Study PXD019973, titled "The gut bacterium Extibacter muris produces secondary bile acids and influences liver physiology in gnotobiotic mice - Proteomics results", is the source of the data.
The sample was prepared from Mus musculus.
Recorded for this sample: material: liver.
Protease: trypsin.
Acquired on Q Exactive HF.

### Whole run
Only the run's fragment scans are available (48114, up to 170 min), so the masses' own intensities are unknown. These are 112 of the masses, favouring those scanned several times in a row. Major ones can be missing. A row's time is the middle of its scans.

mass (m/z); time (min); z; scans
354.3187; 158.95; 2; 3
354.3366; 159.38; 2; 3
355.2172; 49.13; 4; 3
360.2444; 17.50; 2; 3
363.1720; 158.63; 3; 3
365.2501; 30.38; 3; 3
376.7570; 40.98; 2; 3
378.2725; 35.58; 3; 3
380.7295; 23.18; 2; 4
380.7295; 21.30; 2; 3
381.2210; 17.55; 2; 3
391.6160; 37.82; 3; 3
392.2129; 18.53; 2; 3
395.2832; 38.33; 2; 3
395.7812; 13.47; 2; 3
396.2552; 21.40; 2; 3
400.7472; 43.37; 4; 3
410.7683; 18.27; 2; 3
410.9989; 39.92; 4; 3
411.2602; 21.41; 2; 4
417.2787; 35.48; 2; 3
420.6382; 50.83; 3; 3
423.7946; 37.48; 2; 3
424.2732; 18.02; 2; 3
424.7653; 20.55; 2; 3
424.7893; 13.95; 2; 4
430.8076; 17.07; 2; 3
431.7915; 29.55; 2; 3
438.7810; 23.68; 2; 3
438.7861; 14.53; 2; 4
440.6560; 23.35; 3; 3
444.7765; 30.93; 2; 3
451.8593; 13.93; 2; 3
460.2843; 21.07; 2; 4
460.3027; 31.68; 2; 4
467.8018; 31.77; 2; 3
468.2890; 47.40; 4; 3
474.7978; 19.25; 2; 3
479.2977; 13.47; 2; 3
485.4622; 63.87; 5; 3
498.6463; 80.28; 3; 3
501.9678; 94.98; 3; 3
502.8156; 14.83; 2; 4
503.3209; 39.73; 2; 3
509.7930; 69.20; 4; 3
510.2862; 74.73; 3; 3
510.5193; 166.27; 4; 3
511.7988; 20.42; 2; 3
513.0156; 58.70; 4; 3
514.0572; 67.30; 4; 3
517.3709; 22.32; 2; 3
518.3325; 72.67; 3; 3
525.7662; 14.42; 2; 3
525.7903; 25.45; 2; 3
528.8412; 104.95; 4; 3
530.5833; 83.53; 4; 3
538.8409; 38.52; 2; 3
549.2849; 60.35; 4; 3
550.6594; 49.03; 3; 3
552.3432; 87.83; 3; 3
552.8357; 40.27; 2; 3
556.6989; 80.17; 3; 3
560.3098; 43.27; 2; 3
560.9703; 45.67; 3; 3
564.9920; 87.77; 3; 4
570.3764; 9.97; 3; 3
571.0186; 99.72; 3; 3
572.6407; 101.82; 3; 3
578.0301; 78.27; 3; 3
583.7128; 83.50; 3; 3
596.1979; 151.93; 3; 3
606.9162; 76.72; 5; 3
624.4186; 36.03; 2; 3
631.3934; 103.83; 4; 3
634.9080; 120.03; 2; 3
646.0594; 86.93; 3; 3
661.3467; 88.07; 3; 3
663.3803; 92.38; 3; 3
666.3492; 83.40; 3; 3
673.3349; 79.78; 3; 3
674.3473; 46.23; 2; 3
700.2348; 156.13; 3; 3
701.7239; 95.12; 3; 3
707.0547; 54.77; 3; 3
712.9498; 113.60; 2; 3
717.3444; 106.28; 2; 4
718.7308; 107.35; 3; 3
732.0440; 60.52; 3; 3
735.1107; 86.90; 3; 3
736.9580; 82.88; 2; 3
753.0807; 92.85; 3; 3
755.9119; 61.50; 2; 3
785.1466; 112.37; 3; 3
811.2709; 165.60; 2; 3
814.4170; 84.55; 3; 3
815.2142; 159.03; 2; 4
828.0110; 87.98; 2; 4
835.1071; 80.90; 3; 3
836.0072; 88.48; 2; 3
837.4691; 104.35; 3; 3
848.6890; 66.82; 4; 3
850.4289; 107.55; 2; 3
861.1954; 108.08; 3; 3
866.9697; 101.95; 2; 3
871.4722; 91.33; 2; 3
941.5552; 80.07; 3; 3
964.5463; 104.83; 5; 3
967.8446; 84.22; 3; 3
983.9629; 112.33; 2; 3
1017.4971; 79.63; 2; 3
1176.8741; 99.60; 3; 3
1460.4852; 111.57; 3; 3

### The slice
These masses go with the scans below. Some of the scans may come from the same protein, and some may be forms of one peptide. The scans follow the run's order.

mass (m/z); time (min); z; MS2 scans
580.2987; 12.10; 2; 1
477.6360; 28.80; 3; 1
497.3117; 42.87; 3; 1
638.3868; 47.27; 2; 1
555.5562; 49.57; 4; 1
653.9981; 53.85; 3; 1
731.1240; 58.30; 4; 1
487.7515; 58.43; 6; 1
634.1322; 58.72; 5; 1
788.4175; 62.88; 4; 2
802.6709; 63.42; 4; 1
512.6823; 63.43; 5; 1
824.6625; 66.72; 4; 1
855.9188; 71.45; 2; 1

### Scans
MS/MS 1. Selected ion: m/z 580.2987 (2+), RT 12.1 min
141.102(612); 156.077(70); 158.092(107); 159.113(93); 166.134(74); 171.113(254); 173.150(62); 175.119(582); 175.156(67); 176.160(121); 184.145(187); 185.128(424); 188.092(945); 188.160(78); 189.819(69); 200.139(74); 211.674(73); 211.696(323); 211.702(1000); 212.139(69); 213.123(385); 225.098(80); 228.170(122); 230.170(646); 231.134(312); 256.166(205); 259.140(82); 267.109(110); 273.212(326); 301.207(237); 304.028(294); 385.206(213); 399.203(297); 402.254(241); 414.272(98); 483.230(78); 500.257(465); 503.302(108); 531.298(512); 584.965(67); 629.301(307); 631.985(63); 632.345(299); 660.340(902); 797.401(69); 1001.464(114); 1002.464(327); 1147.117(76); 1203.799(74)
Matches:
1. [TMT6plex]-ATEEHSTR | 0.99
Protein: Bcl-2-associated transcription factor 1 (Bclaf1, Q8K019)
Fragment assignments: 175.119: y1+, 500.257: y4+, 629.301: y5+, 301.207: b1+, 402.254: b2+, 531.298: b3+, 660.340: b4+, 797.401: b5+, 399.203: b5++, 158.092: y1-NH3+, 259.140: y2-NH3+, 483.230: y4-NH3+, 273.212: a1+, 503.302: a3+, 632.345: a4+, 230.170: intact tag

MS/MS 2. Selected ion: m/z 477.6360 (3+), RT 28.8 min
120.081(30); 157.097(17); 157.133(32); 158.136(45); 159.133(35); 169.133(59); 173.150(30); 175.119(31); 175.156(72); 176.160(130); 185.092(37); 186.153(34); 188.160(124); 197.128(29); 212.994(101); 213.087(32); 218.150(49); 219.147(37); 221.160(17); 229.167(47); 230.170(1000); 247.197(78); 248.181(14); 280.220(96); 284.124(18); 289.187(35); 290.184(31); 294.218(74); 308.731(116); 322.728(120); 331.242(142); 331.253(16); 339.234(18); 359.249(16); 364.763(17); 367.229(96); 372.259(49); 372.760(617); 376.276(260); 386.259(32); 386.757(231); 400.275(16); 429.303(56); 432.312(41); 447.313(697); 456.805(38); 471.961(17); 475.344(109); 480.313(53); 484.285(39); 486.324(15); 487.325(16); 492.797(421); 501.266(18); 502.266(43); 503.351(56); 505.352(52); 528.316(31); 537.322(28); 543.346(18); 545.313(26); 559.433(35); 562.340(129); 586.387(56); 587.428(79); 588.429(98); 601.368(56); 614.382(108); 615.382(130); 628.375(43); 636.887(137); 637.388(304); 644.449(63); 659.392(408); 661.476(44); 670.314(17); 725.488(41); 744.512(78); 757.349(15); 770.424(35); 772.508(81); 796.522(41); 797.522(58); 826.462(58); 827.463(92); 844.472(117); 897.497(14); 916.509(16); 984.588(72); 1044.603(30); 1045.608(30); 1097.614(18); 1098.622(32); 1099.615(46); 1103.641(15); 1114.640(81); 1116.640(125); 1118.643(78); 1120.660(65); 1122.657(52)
Matches:
1. [TMT6plex]-K[TMT6plex]GQPDAK[TMT6plex] | 0.99
Protein: Peptidyl-prolyl cis-trans isomerase FKBP3 (Fkbp3, Q62446)
Fragment assignments: 376.276: y1+, 447.313: y2+, 562.340: y3+, 659.392: y4+, 844.472: y6+, 587.428: b1+, 294.218: b1++, 644.449: b2+, 322.728: b2++, 772.508: b3+, 386.757: b3++, 984.588: b5+, 492.797: b5++, 528.316: b6++, 359.249: y1-NH3+, 429.303: y2-H2O+, 545.313: y3-NH3+, 770.424: y5-NH3+, 826.462: y6-H2O+, 484.285: b5-NH3++, 559.433: a1+, 744.512: a3+, 471.961: prec-NH3+++, 284.124: int(PDA), 230.170: intact tag

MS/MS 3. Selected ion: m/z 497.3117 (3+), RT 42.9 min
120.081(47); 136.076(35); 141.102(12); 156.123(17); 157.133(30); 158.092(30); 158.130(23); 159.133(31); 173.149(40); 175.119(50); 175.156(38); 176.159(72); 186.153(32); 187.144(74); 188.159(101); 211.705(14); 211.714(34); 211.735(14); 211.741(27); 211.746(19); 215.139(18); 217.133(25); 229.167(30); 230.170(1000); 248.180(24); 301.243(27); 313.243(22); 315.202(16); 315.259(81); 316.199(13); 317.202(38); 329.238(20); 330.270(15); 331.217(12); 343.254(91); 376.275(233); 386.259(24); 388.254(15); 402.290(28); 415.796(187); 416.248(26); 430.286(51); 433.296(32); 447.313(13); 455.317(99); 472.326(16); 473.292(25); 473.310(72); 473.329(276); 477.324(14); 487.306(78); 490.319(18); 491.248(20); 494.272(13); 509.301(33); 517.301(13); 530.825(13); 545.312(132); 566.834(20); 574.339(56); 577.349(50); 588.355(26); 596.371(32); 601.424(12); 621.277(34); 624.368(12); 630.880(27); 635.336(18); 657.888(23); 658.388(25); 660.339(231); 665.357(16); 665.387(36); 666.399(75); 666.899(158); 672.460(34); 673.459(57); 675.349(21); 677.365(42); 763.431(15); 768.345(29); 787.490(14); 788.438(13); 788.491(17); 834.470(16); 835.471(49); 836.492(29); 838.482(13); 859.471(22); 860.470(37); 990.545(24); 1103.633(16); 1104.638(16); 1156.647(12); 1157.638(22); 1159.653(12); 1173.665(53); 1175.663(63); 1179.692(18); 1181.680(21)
Matches:
1. [TMT6plex]-LSDDK[TMT6plex]PK[TMT6plex] | 0.99
Protein: Peptidyl-prolyl cis-trans isomerase FKBP3 (Fkbp3, Q62446)
Fragment assignments: 376.275: y1+, 473.329: y2+, 415.796: y3++, 473.310: y4++, 530.825: y5++, 574.339: y6++, 343.254: b1+, 430.286: b2+, 545.312: b3+, 660.339: b4+, 509.301: b5++, 455.317: y2-H2O+, 315.259: a1+, 402.290: a2+, 675.349: int(SDDK[TMT6plex]), 230.170: intact tag

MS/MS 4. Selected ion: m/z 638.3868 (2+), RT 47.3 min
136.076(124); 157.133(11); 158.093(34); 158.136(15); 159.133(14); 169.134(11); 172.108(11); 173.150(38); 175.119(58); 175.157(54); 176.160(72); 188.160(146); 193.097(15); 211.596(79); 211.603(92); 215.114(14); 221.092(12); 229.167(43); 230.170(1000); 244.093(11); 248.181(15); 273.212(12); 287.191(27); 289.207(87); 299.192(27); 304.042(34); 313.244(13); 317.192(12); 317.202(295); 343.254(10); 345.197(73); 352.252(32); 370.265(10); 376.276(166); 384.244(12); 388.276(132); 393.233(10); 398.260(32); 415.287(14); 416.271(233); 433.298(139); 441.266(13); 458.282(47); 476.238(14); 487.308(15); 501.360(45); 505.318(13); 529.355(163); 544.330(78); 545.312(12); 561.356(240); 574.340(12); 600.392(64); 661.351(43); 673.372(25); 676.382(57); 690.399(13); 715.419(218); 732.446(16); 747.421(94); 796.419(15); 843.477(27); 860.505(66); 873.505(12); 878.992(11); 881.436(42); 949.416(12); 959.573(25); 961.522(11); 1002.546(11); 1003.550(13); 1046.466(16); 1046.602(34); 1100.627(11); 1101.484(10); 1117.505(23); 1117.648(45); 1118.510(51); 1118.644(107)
Matches:
1. [TMT6plex]-SVLADQGK[TMT6plex] | 0.99
Protein: Bcl-2-associated transcription factor 1 (Bclaf1, Q8K019)
Fragment assignments: 376.276: y1+, 433.298: y2+, 561.356: y3+, 676.382: y4+, 747.421: y5+, 860.505: y6+, 959.573: y7+, 317.202: b1+, 416.271: b2+, 529.355: b3+, 600.392: b4+, 715.419: b5+, 843.477: b6+, 415.287: y2-H2O+, 544.330: y3-NH3+, 398.260: b2-H2O+, 289.207: a1+, 388.276: a2+, 501.360: a3+, 244.093: int(DQ), 230.170: intact tag

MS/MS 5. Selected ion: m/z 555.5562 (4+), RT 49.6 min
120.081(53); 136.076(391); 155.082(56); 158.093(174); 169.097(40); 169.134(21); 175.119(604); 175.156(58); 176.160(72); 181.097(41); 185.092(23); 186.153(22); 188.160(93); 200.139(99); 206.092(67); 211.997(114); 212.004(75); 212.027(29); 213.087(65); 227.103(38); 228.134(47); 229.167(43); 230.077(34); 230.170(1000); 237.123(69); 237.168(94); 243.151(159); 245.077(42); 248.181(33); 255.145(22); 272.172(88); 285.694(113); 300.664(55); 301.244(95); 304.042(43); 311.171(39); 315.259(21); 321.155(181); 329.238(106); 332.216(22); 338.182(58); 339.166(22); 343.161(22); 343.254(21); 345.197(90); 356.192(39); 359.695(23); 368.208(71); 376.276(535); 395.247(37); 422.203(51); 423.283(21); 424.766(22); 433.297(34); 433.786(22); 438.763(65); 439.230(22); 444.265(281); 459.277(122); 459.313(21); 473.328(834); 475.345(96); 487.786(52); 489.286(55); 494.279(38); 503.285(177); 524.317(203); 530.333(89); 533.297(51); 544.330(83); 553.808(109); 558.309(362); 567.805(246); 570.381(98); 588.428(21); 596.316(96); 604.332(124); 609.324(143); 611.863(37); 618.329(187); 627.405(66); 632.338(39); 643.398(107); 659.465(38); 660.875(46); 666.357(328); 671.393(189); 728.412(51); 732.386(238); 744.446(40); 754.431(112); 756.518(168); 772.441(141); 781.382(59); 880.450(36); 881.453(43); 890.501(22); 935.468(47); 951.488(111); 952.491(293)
Matches:
1. [TMT6plex]-DSK[TMT6plex]SEETLDEGPPK[TMT6plex] | 0.99
Protein: Peptidyl-prolyl cis-trans isomerase FKBP3 (Fkbp3, Q62446)
Fragment assignments: 376.276: y1+, 473.328: y2+, 237.168: y2++, 570.381: y3+, 285.694: y3++, 627.405: y4+, 345.197: b1+, 395.247: b3++, 438.763: b4++, 503.285: b5++, 567.805: b6++, 618.329: b7++, 732.386: b9++, 494.279: b5-H2O++, 609.324: b7-H2O++, 666.357: b8-NH3++, 230.170: intact tag

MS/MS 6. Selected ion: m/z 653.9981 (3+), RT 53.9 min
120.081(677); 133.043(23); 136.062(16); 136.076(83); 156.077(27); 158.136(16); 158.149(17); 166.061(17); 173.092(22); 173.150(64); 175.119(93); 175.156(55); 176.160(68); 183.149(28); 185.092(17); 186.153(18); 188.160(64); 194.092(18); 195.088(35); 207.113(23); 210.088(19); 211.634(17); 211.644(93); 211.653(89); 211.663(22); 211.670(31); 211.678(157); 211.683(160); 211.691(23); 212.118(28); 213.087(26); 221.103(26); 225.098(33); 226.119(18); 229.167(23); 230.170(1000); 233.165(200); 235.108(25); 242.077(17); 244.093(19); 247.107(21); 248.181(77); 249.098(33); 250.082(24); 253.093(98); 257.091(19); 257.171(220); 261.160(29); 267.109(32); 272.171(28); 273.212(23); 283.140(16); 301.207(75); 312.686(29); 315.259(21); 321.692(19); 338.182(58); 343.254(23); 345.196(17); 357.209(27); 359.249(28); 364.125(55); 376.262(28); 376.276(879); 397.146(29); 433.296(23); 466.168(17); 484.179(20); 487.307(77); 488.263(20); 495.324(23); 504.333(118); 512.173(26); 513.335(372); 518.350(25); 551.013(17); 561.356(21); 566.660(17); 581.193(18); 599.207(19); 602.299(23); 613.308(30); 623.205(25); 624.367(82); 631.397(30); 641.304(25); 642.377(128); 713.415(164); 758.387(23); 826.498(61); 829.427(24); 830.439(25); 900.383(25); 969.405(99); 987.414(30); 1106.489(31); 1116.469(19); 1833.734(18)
Matches:
1. FLQDHGSDSFLAEHK[TMT6plex] | 0.99
Protein: Peptidyl-prolyl cis-trans isomerase FKBP3 (Fkbp3, Q62446)
Fragment assignments: 376.276: y1+, 513.335: y2+, 257.171: y2++, 642.377: y3+, 321.692: y3++, 713.415: y4+, 357.209: y4++, 826.498: y5+, 261.160: b2+, 641.304: b5+, 900.383: b8+, 987.414: b9+, 359.249: y1-NH3+, 495.324: y2-H2O+, 624.367: y3-H2O+, 312.686: y3-H2O++, 969.405: b9-H2O+, 1116.469: b10-H2O+, 233.165: a2+, 613.308: a5+, 195.088: int(HG), 207.113: int(SF-CO), 225.098: int(DH-CO), 235.108: int(SF), 244.093: int(QD), 249.098: int(EH-H2O), 253.093: int(DH), 267.109: int(EH), 397.146: int(DHGS), 120.081: F immonium, 230.170: intact tag

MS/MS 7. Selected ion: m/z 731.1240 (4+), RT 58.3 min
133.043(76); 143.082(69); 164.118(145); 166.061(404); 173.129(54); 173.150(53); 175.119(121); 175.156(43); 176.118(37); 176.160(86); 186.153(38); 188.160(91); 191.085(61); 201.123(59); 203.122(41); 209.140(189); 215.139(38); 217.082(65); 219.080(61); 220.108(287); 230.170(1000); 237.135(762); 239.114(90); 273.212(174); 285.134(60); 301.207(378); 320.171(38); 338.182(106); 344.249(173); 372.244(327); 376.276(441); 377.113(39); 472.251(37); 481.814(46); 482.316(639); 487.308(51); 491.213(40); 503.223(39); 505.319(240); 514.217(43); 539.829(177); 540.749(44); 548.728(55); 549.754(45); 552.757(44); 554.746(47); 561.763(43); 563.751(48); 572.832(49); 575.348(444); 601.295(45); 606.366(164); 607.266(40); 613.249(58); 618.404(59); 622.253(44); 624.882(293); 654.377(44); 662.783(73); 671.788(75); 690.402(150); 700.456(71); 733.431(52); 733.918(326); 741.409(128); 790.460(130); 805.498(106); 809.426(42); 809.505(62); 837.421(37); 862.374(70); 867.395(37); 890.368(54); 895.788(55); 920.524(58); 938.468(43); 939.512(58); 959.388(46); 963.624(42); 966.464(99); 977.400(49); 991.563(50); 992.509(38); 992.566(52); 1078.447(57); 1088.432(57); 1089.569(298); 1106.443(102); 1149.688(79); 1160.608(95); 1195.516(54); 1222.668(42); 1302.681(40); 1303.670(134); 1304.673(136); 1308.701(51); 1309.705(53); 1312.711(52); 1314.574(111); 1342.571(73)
Matches:
1. VHTVRDEEC[Carbamidomethyl]SELSMVADK[TMT6plex]TEK[TMT6plex] | 0.99
Protein: Major urinary protein 17 (Mup17, B5X0G2)
Fragment assignments: 376.276: y1+, 505.319: y2+, 606.366: y3+, 963.624: y4+, 482.316: y4++, 539.829: y5++, 1149.688: y6+, 575.348: y6++, 624.882: y7++, 690.402: y8++, 733.918: y9++, 790.460: y10++, 895.788: y19+++, 237.135: b2+, 338.182: b3+, 837.421: b7+, 966.464: b8+, 563.751: b9++, 607.266: b10++, 1342.571: b11+, 671.788: b11++, 487.308: y2-H2O+, 320.171: b3-H2O+, 554.746: b9-H2O++, 1195.516: b10-H2O+, 662.783: b11-H2O++, 209.140: a2+, 809.426: a7+, 938.468: a8+, 1314.574: a11+, 173.129: int(TV-CO), 191.085: int(SM-CO), 201.123: int(TV), 217.082: int(SE), 219.080: int(SM), 239.114: int(HT), 377.113: int(EC[Carbamidomethyl]S), 472.251: int(TVRD), 133.043: C(cam) immonium, 230.170: intact tag

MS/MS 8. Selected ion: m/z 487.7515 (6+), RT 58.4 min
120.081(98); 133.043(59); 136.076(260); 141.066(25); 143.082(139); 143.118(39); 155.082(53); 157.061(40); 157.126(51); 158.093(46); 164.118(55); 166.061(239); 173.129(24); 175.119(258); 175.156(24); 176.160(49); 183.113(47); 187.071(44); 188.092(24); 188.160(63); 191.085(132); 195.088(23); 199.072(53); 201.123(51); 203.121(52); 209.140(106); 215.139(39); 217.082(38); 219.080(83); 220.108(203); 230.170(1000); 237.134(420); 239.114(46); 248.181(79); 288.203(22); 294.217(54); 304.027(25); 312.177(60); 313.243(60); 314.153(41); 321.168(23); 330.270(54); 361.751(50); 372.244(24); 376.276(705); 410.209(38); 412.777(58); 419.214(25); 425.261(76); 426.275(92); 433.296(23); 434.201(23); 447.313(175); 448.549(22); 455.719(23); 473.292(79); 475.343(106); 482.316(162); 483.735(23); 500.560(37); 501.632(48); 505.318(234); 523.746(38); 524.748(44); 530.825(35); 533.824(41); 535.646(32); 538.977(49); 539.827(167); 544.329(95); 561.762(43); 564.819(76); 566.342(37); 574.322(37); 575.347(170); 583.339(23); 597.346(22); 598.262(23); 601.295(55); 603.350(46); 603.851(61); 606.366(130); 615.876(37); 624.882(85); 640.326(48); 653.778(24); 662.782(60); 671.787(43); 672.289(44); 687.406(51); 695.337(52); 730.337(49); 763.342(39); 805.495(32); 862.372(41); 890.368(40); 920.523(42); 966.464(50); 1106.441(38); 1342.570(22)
Same neutral mass as scan 7, in a different charge state and at about the same time. Recurring here: scan 7's b11++, y1+, y2+, y3+, y4++, y5++, y6++ and y7++.
Matches:
1. VHTVRDEEC[Carbamidomethyl]SELSMVADK[TMT6plex]TEK[TMT6plex] | 0.99
Protein: Major urinary protein 17 (Mup17, B5X0G2)
Fragment assignments: 376.276: y1+, 505.318: y2+, 606.366: y3+, 482.316: y4++, 539.827: y5++, 575.347: y6++, 624.882: y7++, 237.134: b2+, 419.214: b7++, 966.464: b8+, 483.735: b8++, 1342.570: b11+, 671.787: b11++, 530.825: y5-H2O++, 566.342: y6-H2O++, 615.876: y7-H2O++, 410.209: b7-H2O++, 598.262: b10-H2O++, 662.782: b11-H2O++, 209.140: a2+, 544.329: int(ADK[TMT6plex]), 133.043: C(cam) immonium, 230.170: intact tag, 672.289: b11++ iso1

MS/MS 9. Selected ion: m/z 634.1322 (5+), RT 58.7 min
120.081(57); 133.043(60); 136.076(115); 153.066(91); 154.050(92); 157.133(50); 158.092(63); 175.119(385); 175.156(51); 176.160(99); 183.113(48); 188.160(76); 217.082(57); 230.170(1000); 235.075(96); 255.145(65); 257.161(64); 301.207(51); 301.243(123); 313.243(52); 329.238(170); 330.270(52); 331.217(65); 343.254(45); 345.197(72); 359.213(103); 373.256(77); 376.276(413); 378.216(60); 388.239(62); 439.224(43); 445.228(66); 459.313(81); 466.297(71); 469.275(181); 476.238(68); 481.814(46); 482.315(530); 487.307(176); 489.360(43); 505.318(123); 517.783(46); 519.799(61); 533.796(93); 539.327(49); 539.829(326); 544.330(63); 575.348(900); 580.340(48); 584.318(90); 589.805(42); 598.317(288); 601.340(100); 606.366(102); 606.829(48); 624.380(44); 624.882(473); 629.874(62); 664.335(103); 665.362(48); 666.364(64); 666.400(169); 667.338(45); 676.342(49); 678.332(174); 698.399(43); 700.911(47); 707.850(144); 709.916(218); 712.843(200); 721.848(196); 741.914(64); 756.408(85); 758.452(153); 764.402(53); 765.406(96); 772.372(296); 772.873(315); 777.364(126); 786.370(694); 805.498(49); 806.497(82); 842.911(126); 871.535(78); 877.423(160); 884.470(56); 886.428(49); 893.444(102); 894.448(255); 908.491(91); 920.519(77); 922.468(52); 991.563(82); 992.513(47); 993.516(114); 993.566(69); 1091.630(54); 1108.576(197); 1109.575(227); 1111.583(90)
Compared with scan 7, the neutral mass is about 245.16 Da heavier. Shared peaks include that scan's y1+, y2+, y3+, y4++, y5++, y6++ and y7++.
Matches:
1. [TMT6plex]-VHTVRDEEC[Carbamidomethyl]SELSM[Oxidation]VADK[TMT6plex]TEK[TMT6plex] | 0.99
Protein: Major urinary protein 17 (Mup17, B5X0G2)
Fragment assignments: 376.276: y1+, 505.318: y2+, 606.366: y3+, 482.315: y4++, 539.829: y5++, 575.348: y6++, 624.882: y7++, 698.399: y8++, 741.914: y9++, 329.238: b1+, 466.297: b2+, 469.275: b6++, 533.796: b7++, 598.317: b8++, 678.332: b9++, 721.848: b10++, 786.370: b11++, 842.911: b12++, 886.428: b13++, 487.307: y2-H2O+, 666.400: y8-CH4SO++, 709.916: y9-CH4SO++, 920.519: b6-NH3+, 589.805: b8-NH3++, 712.843: b10-H2O++, 777.364: b11-H2O++, 877.423: b13-H2O++, 301.243: a1+, 217.082: int(SE), 235.075: int(SM[Oxidation]), 459.313: int(K[TMT6plex]T), 544.330: int(ADK[TMT6plex]), 133.043: C(cam) immonium, 230.170: intact tag
Likely interfering peptide: [TMT6plex]-EIEYEVVR [z=2] - 175.119: y1+, 373.256: y3+, 601.340: b3+, 665.362: y5+, 764.402: b4+, 893.444: b5+, 992.513: b6+

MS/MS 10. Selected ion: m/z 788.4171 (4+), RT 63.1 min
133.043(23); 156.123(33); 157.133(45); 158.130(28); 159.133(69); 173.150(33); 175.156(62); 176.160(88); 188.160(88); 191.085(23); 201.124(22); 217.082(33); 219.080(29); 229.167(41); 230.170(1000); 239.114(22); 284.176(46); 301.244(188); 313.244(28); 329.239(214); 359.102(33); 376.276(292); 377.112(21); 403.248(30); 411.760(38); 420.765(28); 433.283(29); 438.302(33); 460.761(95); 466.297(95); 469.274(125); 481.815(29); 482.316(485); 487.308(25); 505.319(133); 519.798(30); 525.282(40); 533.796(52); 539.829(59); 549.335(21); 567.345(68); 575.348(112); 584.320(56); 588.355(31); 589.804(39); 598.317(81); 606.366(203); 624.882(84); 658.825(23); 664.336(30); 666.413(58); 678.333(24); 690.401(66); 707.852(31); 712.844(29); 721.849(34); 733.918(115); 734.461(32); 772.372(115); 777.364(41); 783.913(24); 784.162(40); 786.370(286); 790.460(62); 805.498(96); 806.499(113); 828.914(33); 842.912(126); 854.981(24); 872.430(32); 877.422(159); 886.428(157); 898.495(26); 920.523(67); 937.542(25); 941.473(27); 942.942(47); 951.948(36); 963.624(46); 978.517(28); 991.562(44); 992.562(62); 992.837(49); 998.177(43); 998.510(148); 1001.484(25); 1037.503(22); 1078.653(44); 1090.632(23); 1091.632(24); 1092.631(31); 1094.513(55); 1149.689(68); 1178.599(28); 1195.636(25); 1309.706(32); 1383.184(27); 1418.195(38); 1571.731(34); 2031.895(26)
Against scan 7, the neutral mass is about 229.17 Da heavier. The peaks in common include that scan's y4++, y5++, y6+, y6++, y7++, y8++, y9++ and y10++. Moved by the same mass, divided by the ion's charge: scan 7's b2+ to 466.297, b3+ to 567.345, b8+ to 1195.636, b9++ to 678.333, b10++ to 721.849.
Matches:
1. [TMT6plex]-VHTVRDEEC[Carbamidomethyl]SELSMVADK[TMT6plex]TEK[TMT6plex] | 0.99
Protein: Major urinary protein 17 (Mup17, B5X0G2)
Fragment assignments: 376.276: y1+, 505.319: y2+, 606.366: y3+, 963.624: y4+, 482.316: y4++, 1078.653: y5+, 539.829: y5++, 1149.689: y6+, 575.348: y6++, 624.882: y7++, 690.401: y8++, 733.918: y9++, 790.460: y10++, 854.981: y11++, 898.495: y12++, 978.517: y13++, 941.473: y20+++, 329.239: b1+, 466.297: b2+, 567.345: b3+, 284.176: b3++, 666.413: b4+, 411.760: b5++, 937.542: b6+, 469.274: b6++, 533.796: b7++, 1195.636: b8+, 598.317: b8++, 678.333: b9++, 721.849: b10++, 1571.731: b11+, 786.370: b11++, 842.912: b12++, 886.428: b13++, 951.948: b14++, 1001.484: b15++, 1094.513: b17++, 487.308: y2-H2O+, 588.355: y3-H2O+, 549.335: b3-H2O+, 403.248: b5-NH3++, 920.523: b6-NH3+, 460.761: b6-NH3++, 525.282: b7-NH3++, 1178.599: b8-NH3+, 589.804: b8-NH3++, 712.844: b10-H2O++, 777.364: b11-H2O++, 877.422: b13-H2O++, 942.942: b14-H2O++, 301.244: a1+, 438.302: a2+, 783.913: prec-H2O++++, 784.162: prec-NH3++++, 191.085: int(SM-CO), 201.124: int(TV), 217.082: int(SE), 219.080: int(SM), 239.114: int(HT), 359.102: int(EC[Carbamidomethyl]S-H2O), 377.112: int(EC[Carbamidomethyl]S), 133.043: C(cam) immonium, 230.170: intact tag

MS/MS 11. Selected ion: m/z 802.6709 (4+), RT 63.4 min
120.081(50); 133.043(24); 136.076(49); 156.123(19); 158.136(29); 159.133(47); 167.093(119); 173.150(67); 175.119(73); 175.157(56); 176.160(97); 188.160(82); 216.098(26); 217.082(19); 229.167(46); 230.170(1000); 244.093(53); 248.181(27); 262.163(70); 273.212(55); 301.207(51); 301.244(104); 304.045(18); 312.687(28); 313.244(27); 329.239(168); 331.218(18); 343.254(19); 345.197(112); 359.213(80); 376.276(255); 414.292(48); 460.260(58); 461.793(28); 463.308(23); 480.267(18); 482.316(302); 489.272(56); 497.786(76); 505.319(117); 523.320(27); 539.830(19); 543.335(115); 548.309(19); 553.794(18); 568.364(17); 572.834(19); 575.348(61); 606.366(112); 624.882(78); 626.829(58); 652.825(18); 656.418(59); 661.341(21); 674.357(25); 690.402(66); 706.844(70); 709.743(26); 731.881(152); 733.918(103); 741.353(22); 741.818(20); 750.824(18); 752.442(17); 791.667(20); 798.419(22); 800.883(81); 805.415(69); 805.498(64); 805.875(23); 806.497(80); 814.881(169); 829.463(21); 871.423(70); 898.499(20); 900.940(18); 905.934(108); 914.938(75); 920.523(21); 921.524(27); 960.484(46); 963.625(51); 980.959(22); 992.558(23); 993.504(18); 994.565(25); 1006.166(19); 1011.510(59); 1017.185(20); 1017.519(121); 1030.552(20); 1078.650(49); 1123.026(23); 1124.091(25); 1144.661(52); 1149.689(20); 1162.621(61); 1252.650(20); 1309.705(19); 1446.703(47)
Relative to scan 10, the neutral mass is about 57.02 Da heavier. The peaks in common include scan 10's y5+, y5++, y6+, y6++, y7++, y8++, y9++ and y12++. Moved by the same mass, divided by the ion's charge: that scan's b2+ to 523.320, b3++ to 312.687, b6+ to 994.565, b6++ to 497.786, b8+ to 1252.650.
Matches:
1. [TMT6plex]-VH[Carbamidomethyl]TVRDEEC[Carbamidomethyl]SELSMVADK[TMT6plex]TEK[TMT6plex] | 0.90
Protein: Major urinary protein 17 (Mup17, B5X0G2)
Fragment assignments: 376.276: y1+, 505.319: y2+, 606.366: y3+, 963.625: y4+, 482.316: y4++, 1078.650: y5+, 539.830: y5++, 1149.689: y6+, 575.348: y6++, 624.882: y7++, 690.402: y8++, 733.918: y9++, 898.499: y12++, 960.484: y20+++, 329.239: b1+, 523.320: b2+, 262.163: b2++, 312.687: b3++, 994.565: b6+, 497.786: b6++, 1252.650: b8+, 626.829: b8++, 706.844: b9++, 814.881: b11++, 871.423: b12++, 914.938: b13++, 1123.026: b17++, 489.272: b6-NH3++, 553.794: b7-NH3++, 741.353: b10-H2O++, 805.875: b11-H2O++, 905.934: b13-H2O++, 301.244: a1+, 798.419: prec-NH3++++, 133.043: C(cam) immonium, 230.170: intact tag

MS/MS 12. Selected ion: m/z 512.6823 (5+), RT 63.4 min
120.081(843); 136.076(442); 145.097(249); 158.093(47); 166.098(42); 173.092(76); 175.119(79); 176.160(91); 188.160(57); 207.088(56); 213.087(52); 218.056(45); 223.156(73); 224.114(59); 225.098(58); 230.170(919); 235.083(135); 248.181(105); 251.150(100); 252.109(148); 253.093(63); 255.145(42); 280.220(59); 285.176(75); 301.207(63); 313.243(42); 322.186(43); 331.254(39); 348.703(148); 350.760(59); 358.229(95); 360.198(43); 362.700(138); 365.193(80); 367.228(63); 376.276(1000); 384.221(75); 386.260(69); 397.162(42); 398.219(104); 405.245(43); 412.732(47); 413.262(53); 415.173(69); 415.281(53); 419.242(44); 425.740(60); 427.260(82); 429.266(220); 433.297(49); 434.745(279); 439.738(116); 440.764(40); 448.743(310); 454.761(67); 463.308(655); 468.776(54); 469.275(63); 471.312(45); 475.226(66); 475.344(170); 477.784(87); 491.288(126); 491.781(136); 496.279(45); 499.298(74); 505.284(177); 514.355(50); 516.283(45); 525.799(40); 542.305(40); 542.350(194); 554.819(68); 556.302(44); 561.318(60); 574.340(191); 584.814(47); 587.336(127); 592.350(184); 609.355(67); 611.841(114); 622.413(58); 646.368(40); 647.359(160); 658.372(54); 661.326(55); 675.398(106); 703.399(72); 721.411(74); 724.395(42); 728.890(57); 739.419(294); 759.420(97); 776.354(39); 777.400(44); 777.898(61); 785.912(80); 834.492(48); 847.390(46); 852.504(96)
Matches:
1. TANK[TMT6plex]DHLVNAYNHLFESK[TMT6plex] | 0.99
Protein: Peptidyl-prolyl cis-trans isomerase FKBP3 (Fkbp3, Q62446)
Fragment assignments: 376.276: y1+, 463.308: y2+, 592.350: y3+, 739.419: y4+, 852.504: y5+, 173.092: b2+, 759.420: b5+, 448.743: b6++, 505.284: b7++, 554.819: b8++, 611.841: b9++, 647.359: b10++, 728.890: b11++, 785.912: b12++, 574.340: y3-H2O+, 721.411: y4-H2O+, 834.492: y5-H2O+, 439.738: b6-H2O++, 496.279: b7-H2O++, 777.400: b12-NH3++, 145.097: a2+, 223.156: int(HL-CO), 224.114: int(NH-CO), 225.098: int(DH-CO), 251.150: int(HL), 252.109: int(NH), 253.093: int(DH), 365.193: int(NHL), 398.219: int(HLF), 415.173: int(YNH), 587.336: int(NK[TMT6plex]D), 658.372: int(ANK[TMT6plex]D), 724.395: int(NK[TMT6plex]DH), 120.081: F immonium, 136.076: Y immonium, 230.170: intact tag, 777.898: b12-NH3++ iso1

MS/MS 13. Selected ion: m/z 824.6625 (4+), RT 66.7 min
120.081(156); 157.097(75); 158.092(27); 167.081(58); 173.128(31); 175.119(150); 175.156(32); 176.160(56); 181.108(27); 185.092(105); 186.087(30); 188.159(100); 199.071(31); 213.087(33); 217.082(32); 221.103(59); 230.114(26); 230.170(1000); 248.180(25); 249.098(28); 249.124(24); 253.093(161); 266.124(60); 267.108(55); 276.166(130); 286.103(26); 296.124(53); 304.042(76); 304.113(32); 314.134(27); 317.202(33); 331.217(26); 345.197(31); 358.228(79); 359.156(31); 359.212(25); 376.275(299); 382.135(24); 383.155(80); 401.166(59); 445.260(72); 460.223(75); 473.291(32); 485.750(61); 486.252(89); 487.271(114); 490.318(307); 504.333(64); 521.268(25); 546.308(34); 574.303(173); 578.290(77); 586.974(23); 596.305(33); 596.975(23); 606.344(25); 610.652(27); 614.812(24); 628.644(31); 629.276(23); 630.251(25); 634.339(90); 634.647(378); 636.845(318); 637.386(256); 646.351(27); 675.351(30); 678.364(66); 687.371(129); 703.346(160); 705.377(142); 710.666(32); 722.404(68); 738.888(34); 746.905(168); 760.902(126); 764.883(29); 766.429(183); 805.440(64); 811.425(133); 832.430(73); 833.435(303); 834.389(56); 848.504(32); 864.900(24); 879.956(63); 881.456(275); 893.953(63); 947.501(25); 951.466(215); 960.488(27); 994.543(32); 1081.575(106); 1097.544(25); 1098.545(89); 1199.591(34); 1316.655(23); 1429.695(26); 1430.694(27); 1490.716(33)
Matches:
1. [TMT6plex]-SQEEPK[TMT6plex]DTFEHDPSESIDEFNK[TMT6plex] | 0.99
Protein: Bcl-2-associated transcription factor 1 (Bclaf1, Q8K019)
Fragment assignments: 376.275: y1+, 490.318: y2+, 637.386: y3+, 766.429: y4+, 881.456: y5+, 994.543: y6+, 1081.575: y7+, 317.202: b1+, 445.260: b2+, 574.303: b3+, 703.346: b4+, 636.845: b7++, 687.371: b8++, 760.902: b9++, 893.953: b11++, 596.305: b11+++, 951.466: b12++, 634.647: b12+++, 473.291: y2-NH3+, 678.364: b8-H2O++, 546.308: a3+, 675.351: a4+, 286.103: int(SES-H2O), 296.124: int(PSE-H2O), 304.113: int(SES), 314.134: int(PSE), 382.135: int(EHD), 401.166: int(PSES), 629.276: int(PSESID), 947.501: int(PK[TMT6plex]DTFE), 120.081: F immonium, 230.170: intact tag

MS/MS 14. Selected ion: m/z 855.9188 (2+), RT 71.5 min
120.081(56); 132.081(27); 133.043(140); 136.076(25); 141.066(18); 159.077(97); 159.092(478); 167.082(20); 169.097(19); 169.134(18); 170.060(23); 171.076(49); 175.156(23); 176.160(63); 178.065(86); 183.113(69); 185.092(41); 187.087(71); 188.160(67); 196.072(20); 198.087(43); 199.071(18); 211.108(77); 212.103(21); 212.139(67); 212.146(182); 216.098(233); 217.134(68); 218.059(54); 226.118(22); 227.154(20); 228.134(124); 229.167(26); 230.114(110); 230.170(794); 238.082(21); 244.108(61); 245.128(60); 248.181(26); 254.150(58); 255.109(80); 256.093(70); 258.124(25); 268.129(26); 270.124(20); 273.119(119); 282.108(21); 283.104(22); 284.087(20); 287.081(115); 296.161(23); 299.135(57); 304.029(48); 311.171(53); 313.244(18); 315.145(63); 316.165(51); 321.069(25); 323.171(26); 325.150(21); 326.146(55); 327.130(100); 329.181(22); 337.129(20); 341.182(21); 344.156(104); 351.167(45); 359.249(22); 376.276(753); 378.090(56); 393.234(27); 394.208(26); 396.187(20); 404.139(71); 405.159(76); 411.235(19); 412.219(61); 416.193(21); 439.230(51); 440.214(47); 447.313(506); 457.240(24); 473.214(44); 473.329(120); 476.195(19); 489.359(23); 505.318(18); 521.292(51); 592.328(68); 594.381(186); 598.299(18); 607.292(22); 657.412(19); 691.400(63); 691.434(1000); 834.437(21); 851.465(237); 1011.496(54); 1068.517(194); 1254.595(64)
Matches:
1. LNTGAWGC[Carbamidomethyl]C[Carbamidomethyl]PFAK[TMT6plex] | 0.99
Protein: Progranulin (Grn, P28798)
Fragment assignments: 376.276: y1+, 447.313: y2+, 594.381: y3+, 691.434: y4+, 851.465: y5+, 1011.496: y6+, 1068.517: y7+, 1254.595: y8+, 228.134: b2+, 329.181: b3+, 457.240: b5+, 359.249: y1-NH3+, 834.437: y5-NH3+, 211.108: b2-NH3+, 311.171: b3-H2O+, 439.230: b5-H2O+, 440.214: b5-NH3+, 141.066: int(TG-H2O), 159.077: int(TG), 198.087: int(NT-H2O), 212.103: int(TGA-H2O), 216.098: int(NT), 217.134: int(PF-CO), 218.059: int(GC[Carbamidomethyl]), 230.114: int(TGA), 244.108: int(WG), 245.128: int(PF), 255.109: int(NTG-H2O), 258.124: int(AW), 273.119: int(NTG), 315.145: int(GAW), 316.165: int(PFA), 321.069: int(C[Carbamidomethyl]C[Carbamidomethyl]), 344.156: int(NTGA), 378.090: int(GC[Carbamidomethyl]C[Carbamidomethyl]), 404.139: int(WGC[Carbamidomethyl]), 405.159: int(C[Carbamidomethyl]PF), 416.193: int(TGAW), 476.195: int(C[Carbamidomethyl]PFA), 120.081: F immonium, 133.043: C(cam) immonium, 159.092: W immonium, 230.170: intact tag

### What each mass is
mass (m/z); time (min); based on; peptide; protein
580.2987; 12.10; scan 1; [TMT6plex]-ATEEHSTR; Bclaf1
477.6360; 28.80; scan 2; [TMT6plex]-K[TMT6plex]GQPDAK[TMT6plex]; Fkbp3
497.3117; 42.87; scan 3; [TMT6plex]-LSDDK[TMT6plex]PK[TMT6plex]; Fkbp3
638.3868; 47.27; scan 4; [TMT6plex]-SVLADQGK[TMT6plex]; Bclaf1
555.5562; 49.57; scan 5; [TMT6plex]-DSK[TMT6plex]SEETLDEGPPK[TMT6plex]; Fkbp3
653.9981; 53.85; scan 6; FLQDHGSDSFLAEHK[TMT6plex]; Fkbp3
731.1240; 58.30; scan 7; VHTVRDEEC[Carbamidomethyl]SELSMVADK[TMT6plex]TEK[TMT6plex]; Mup17
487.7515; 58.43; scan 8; VHTVRDEEC[Carbamidomethyl]SELSMVADK[TMT6plex]TEK[TMT6plex]; Mup17
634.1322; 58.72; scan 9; [TMT6plex]-VHTVRDEEC[Carbamidomethyl]SELSM[Oxidation]VADK[TMT6plex]TEK[TMT6plex]; Mup17
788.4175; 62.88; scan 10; [TMT6plex]-VHTVRDEEC[Carbamidomethyl]SELSMVADK[TMT6plex]TEK[TMT6plex]; Mup17
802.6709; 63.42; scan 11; [TMT6plex]-VH[Carbamidomethyl]TVRDEEC[Carbamidomethyl]SELSMVADK[TMT6plex]TEK[TMT6plex]; Mup17
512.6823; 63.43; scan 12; TANK[TMT6plex]DHLVNAYNHLFESK[TMT6plex]; Fkbp3
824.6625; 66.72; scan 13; [TMT6plex]-SQEEPK[TMT6plex]DTFEHDPSESIDEFNK[TMT6plex]; Bclaf1
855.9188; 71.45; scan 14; LNTGAWGC[Carbamidomethyl]C[Carbamidomethyl]PFAK[TMT6plex]; Grn

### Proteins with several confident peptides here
- Scans 1, 4 and 13: 3 peptides of Bcl-2-associated transcription factor 1 (Bclaf1, Q8K019). These scans cover residues 183-204, 412-419 and 636-643 of its 919 residues.
- Scans 2, 3, 5, 6 and 12: 5 peptides of Peptidyl-prolyl cis-trans isomerase FKBP3 (Fkbp3, Q62446). These scans cover residues 28-42, 53-70, 90-110 and 201-207 of its 224 residues.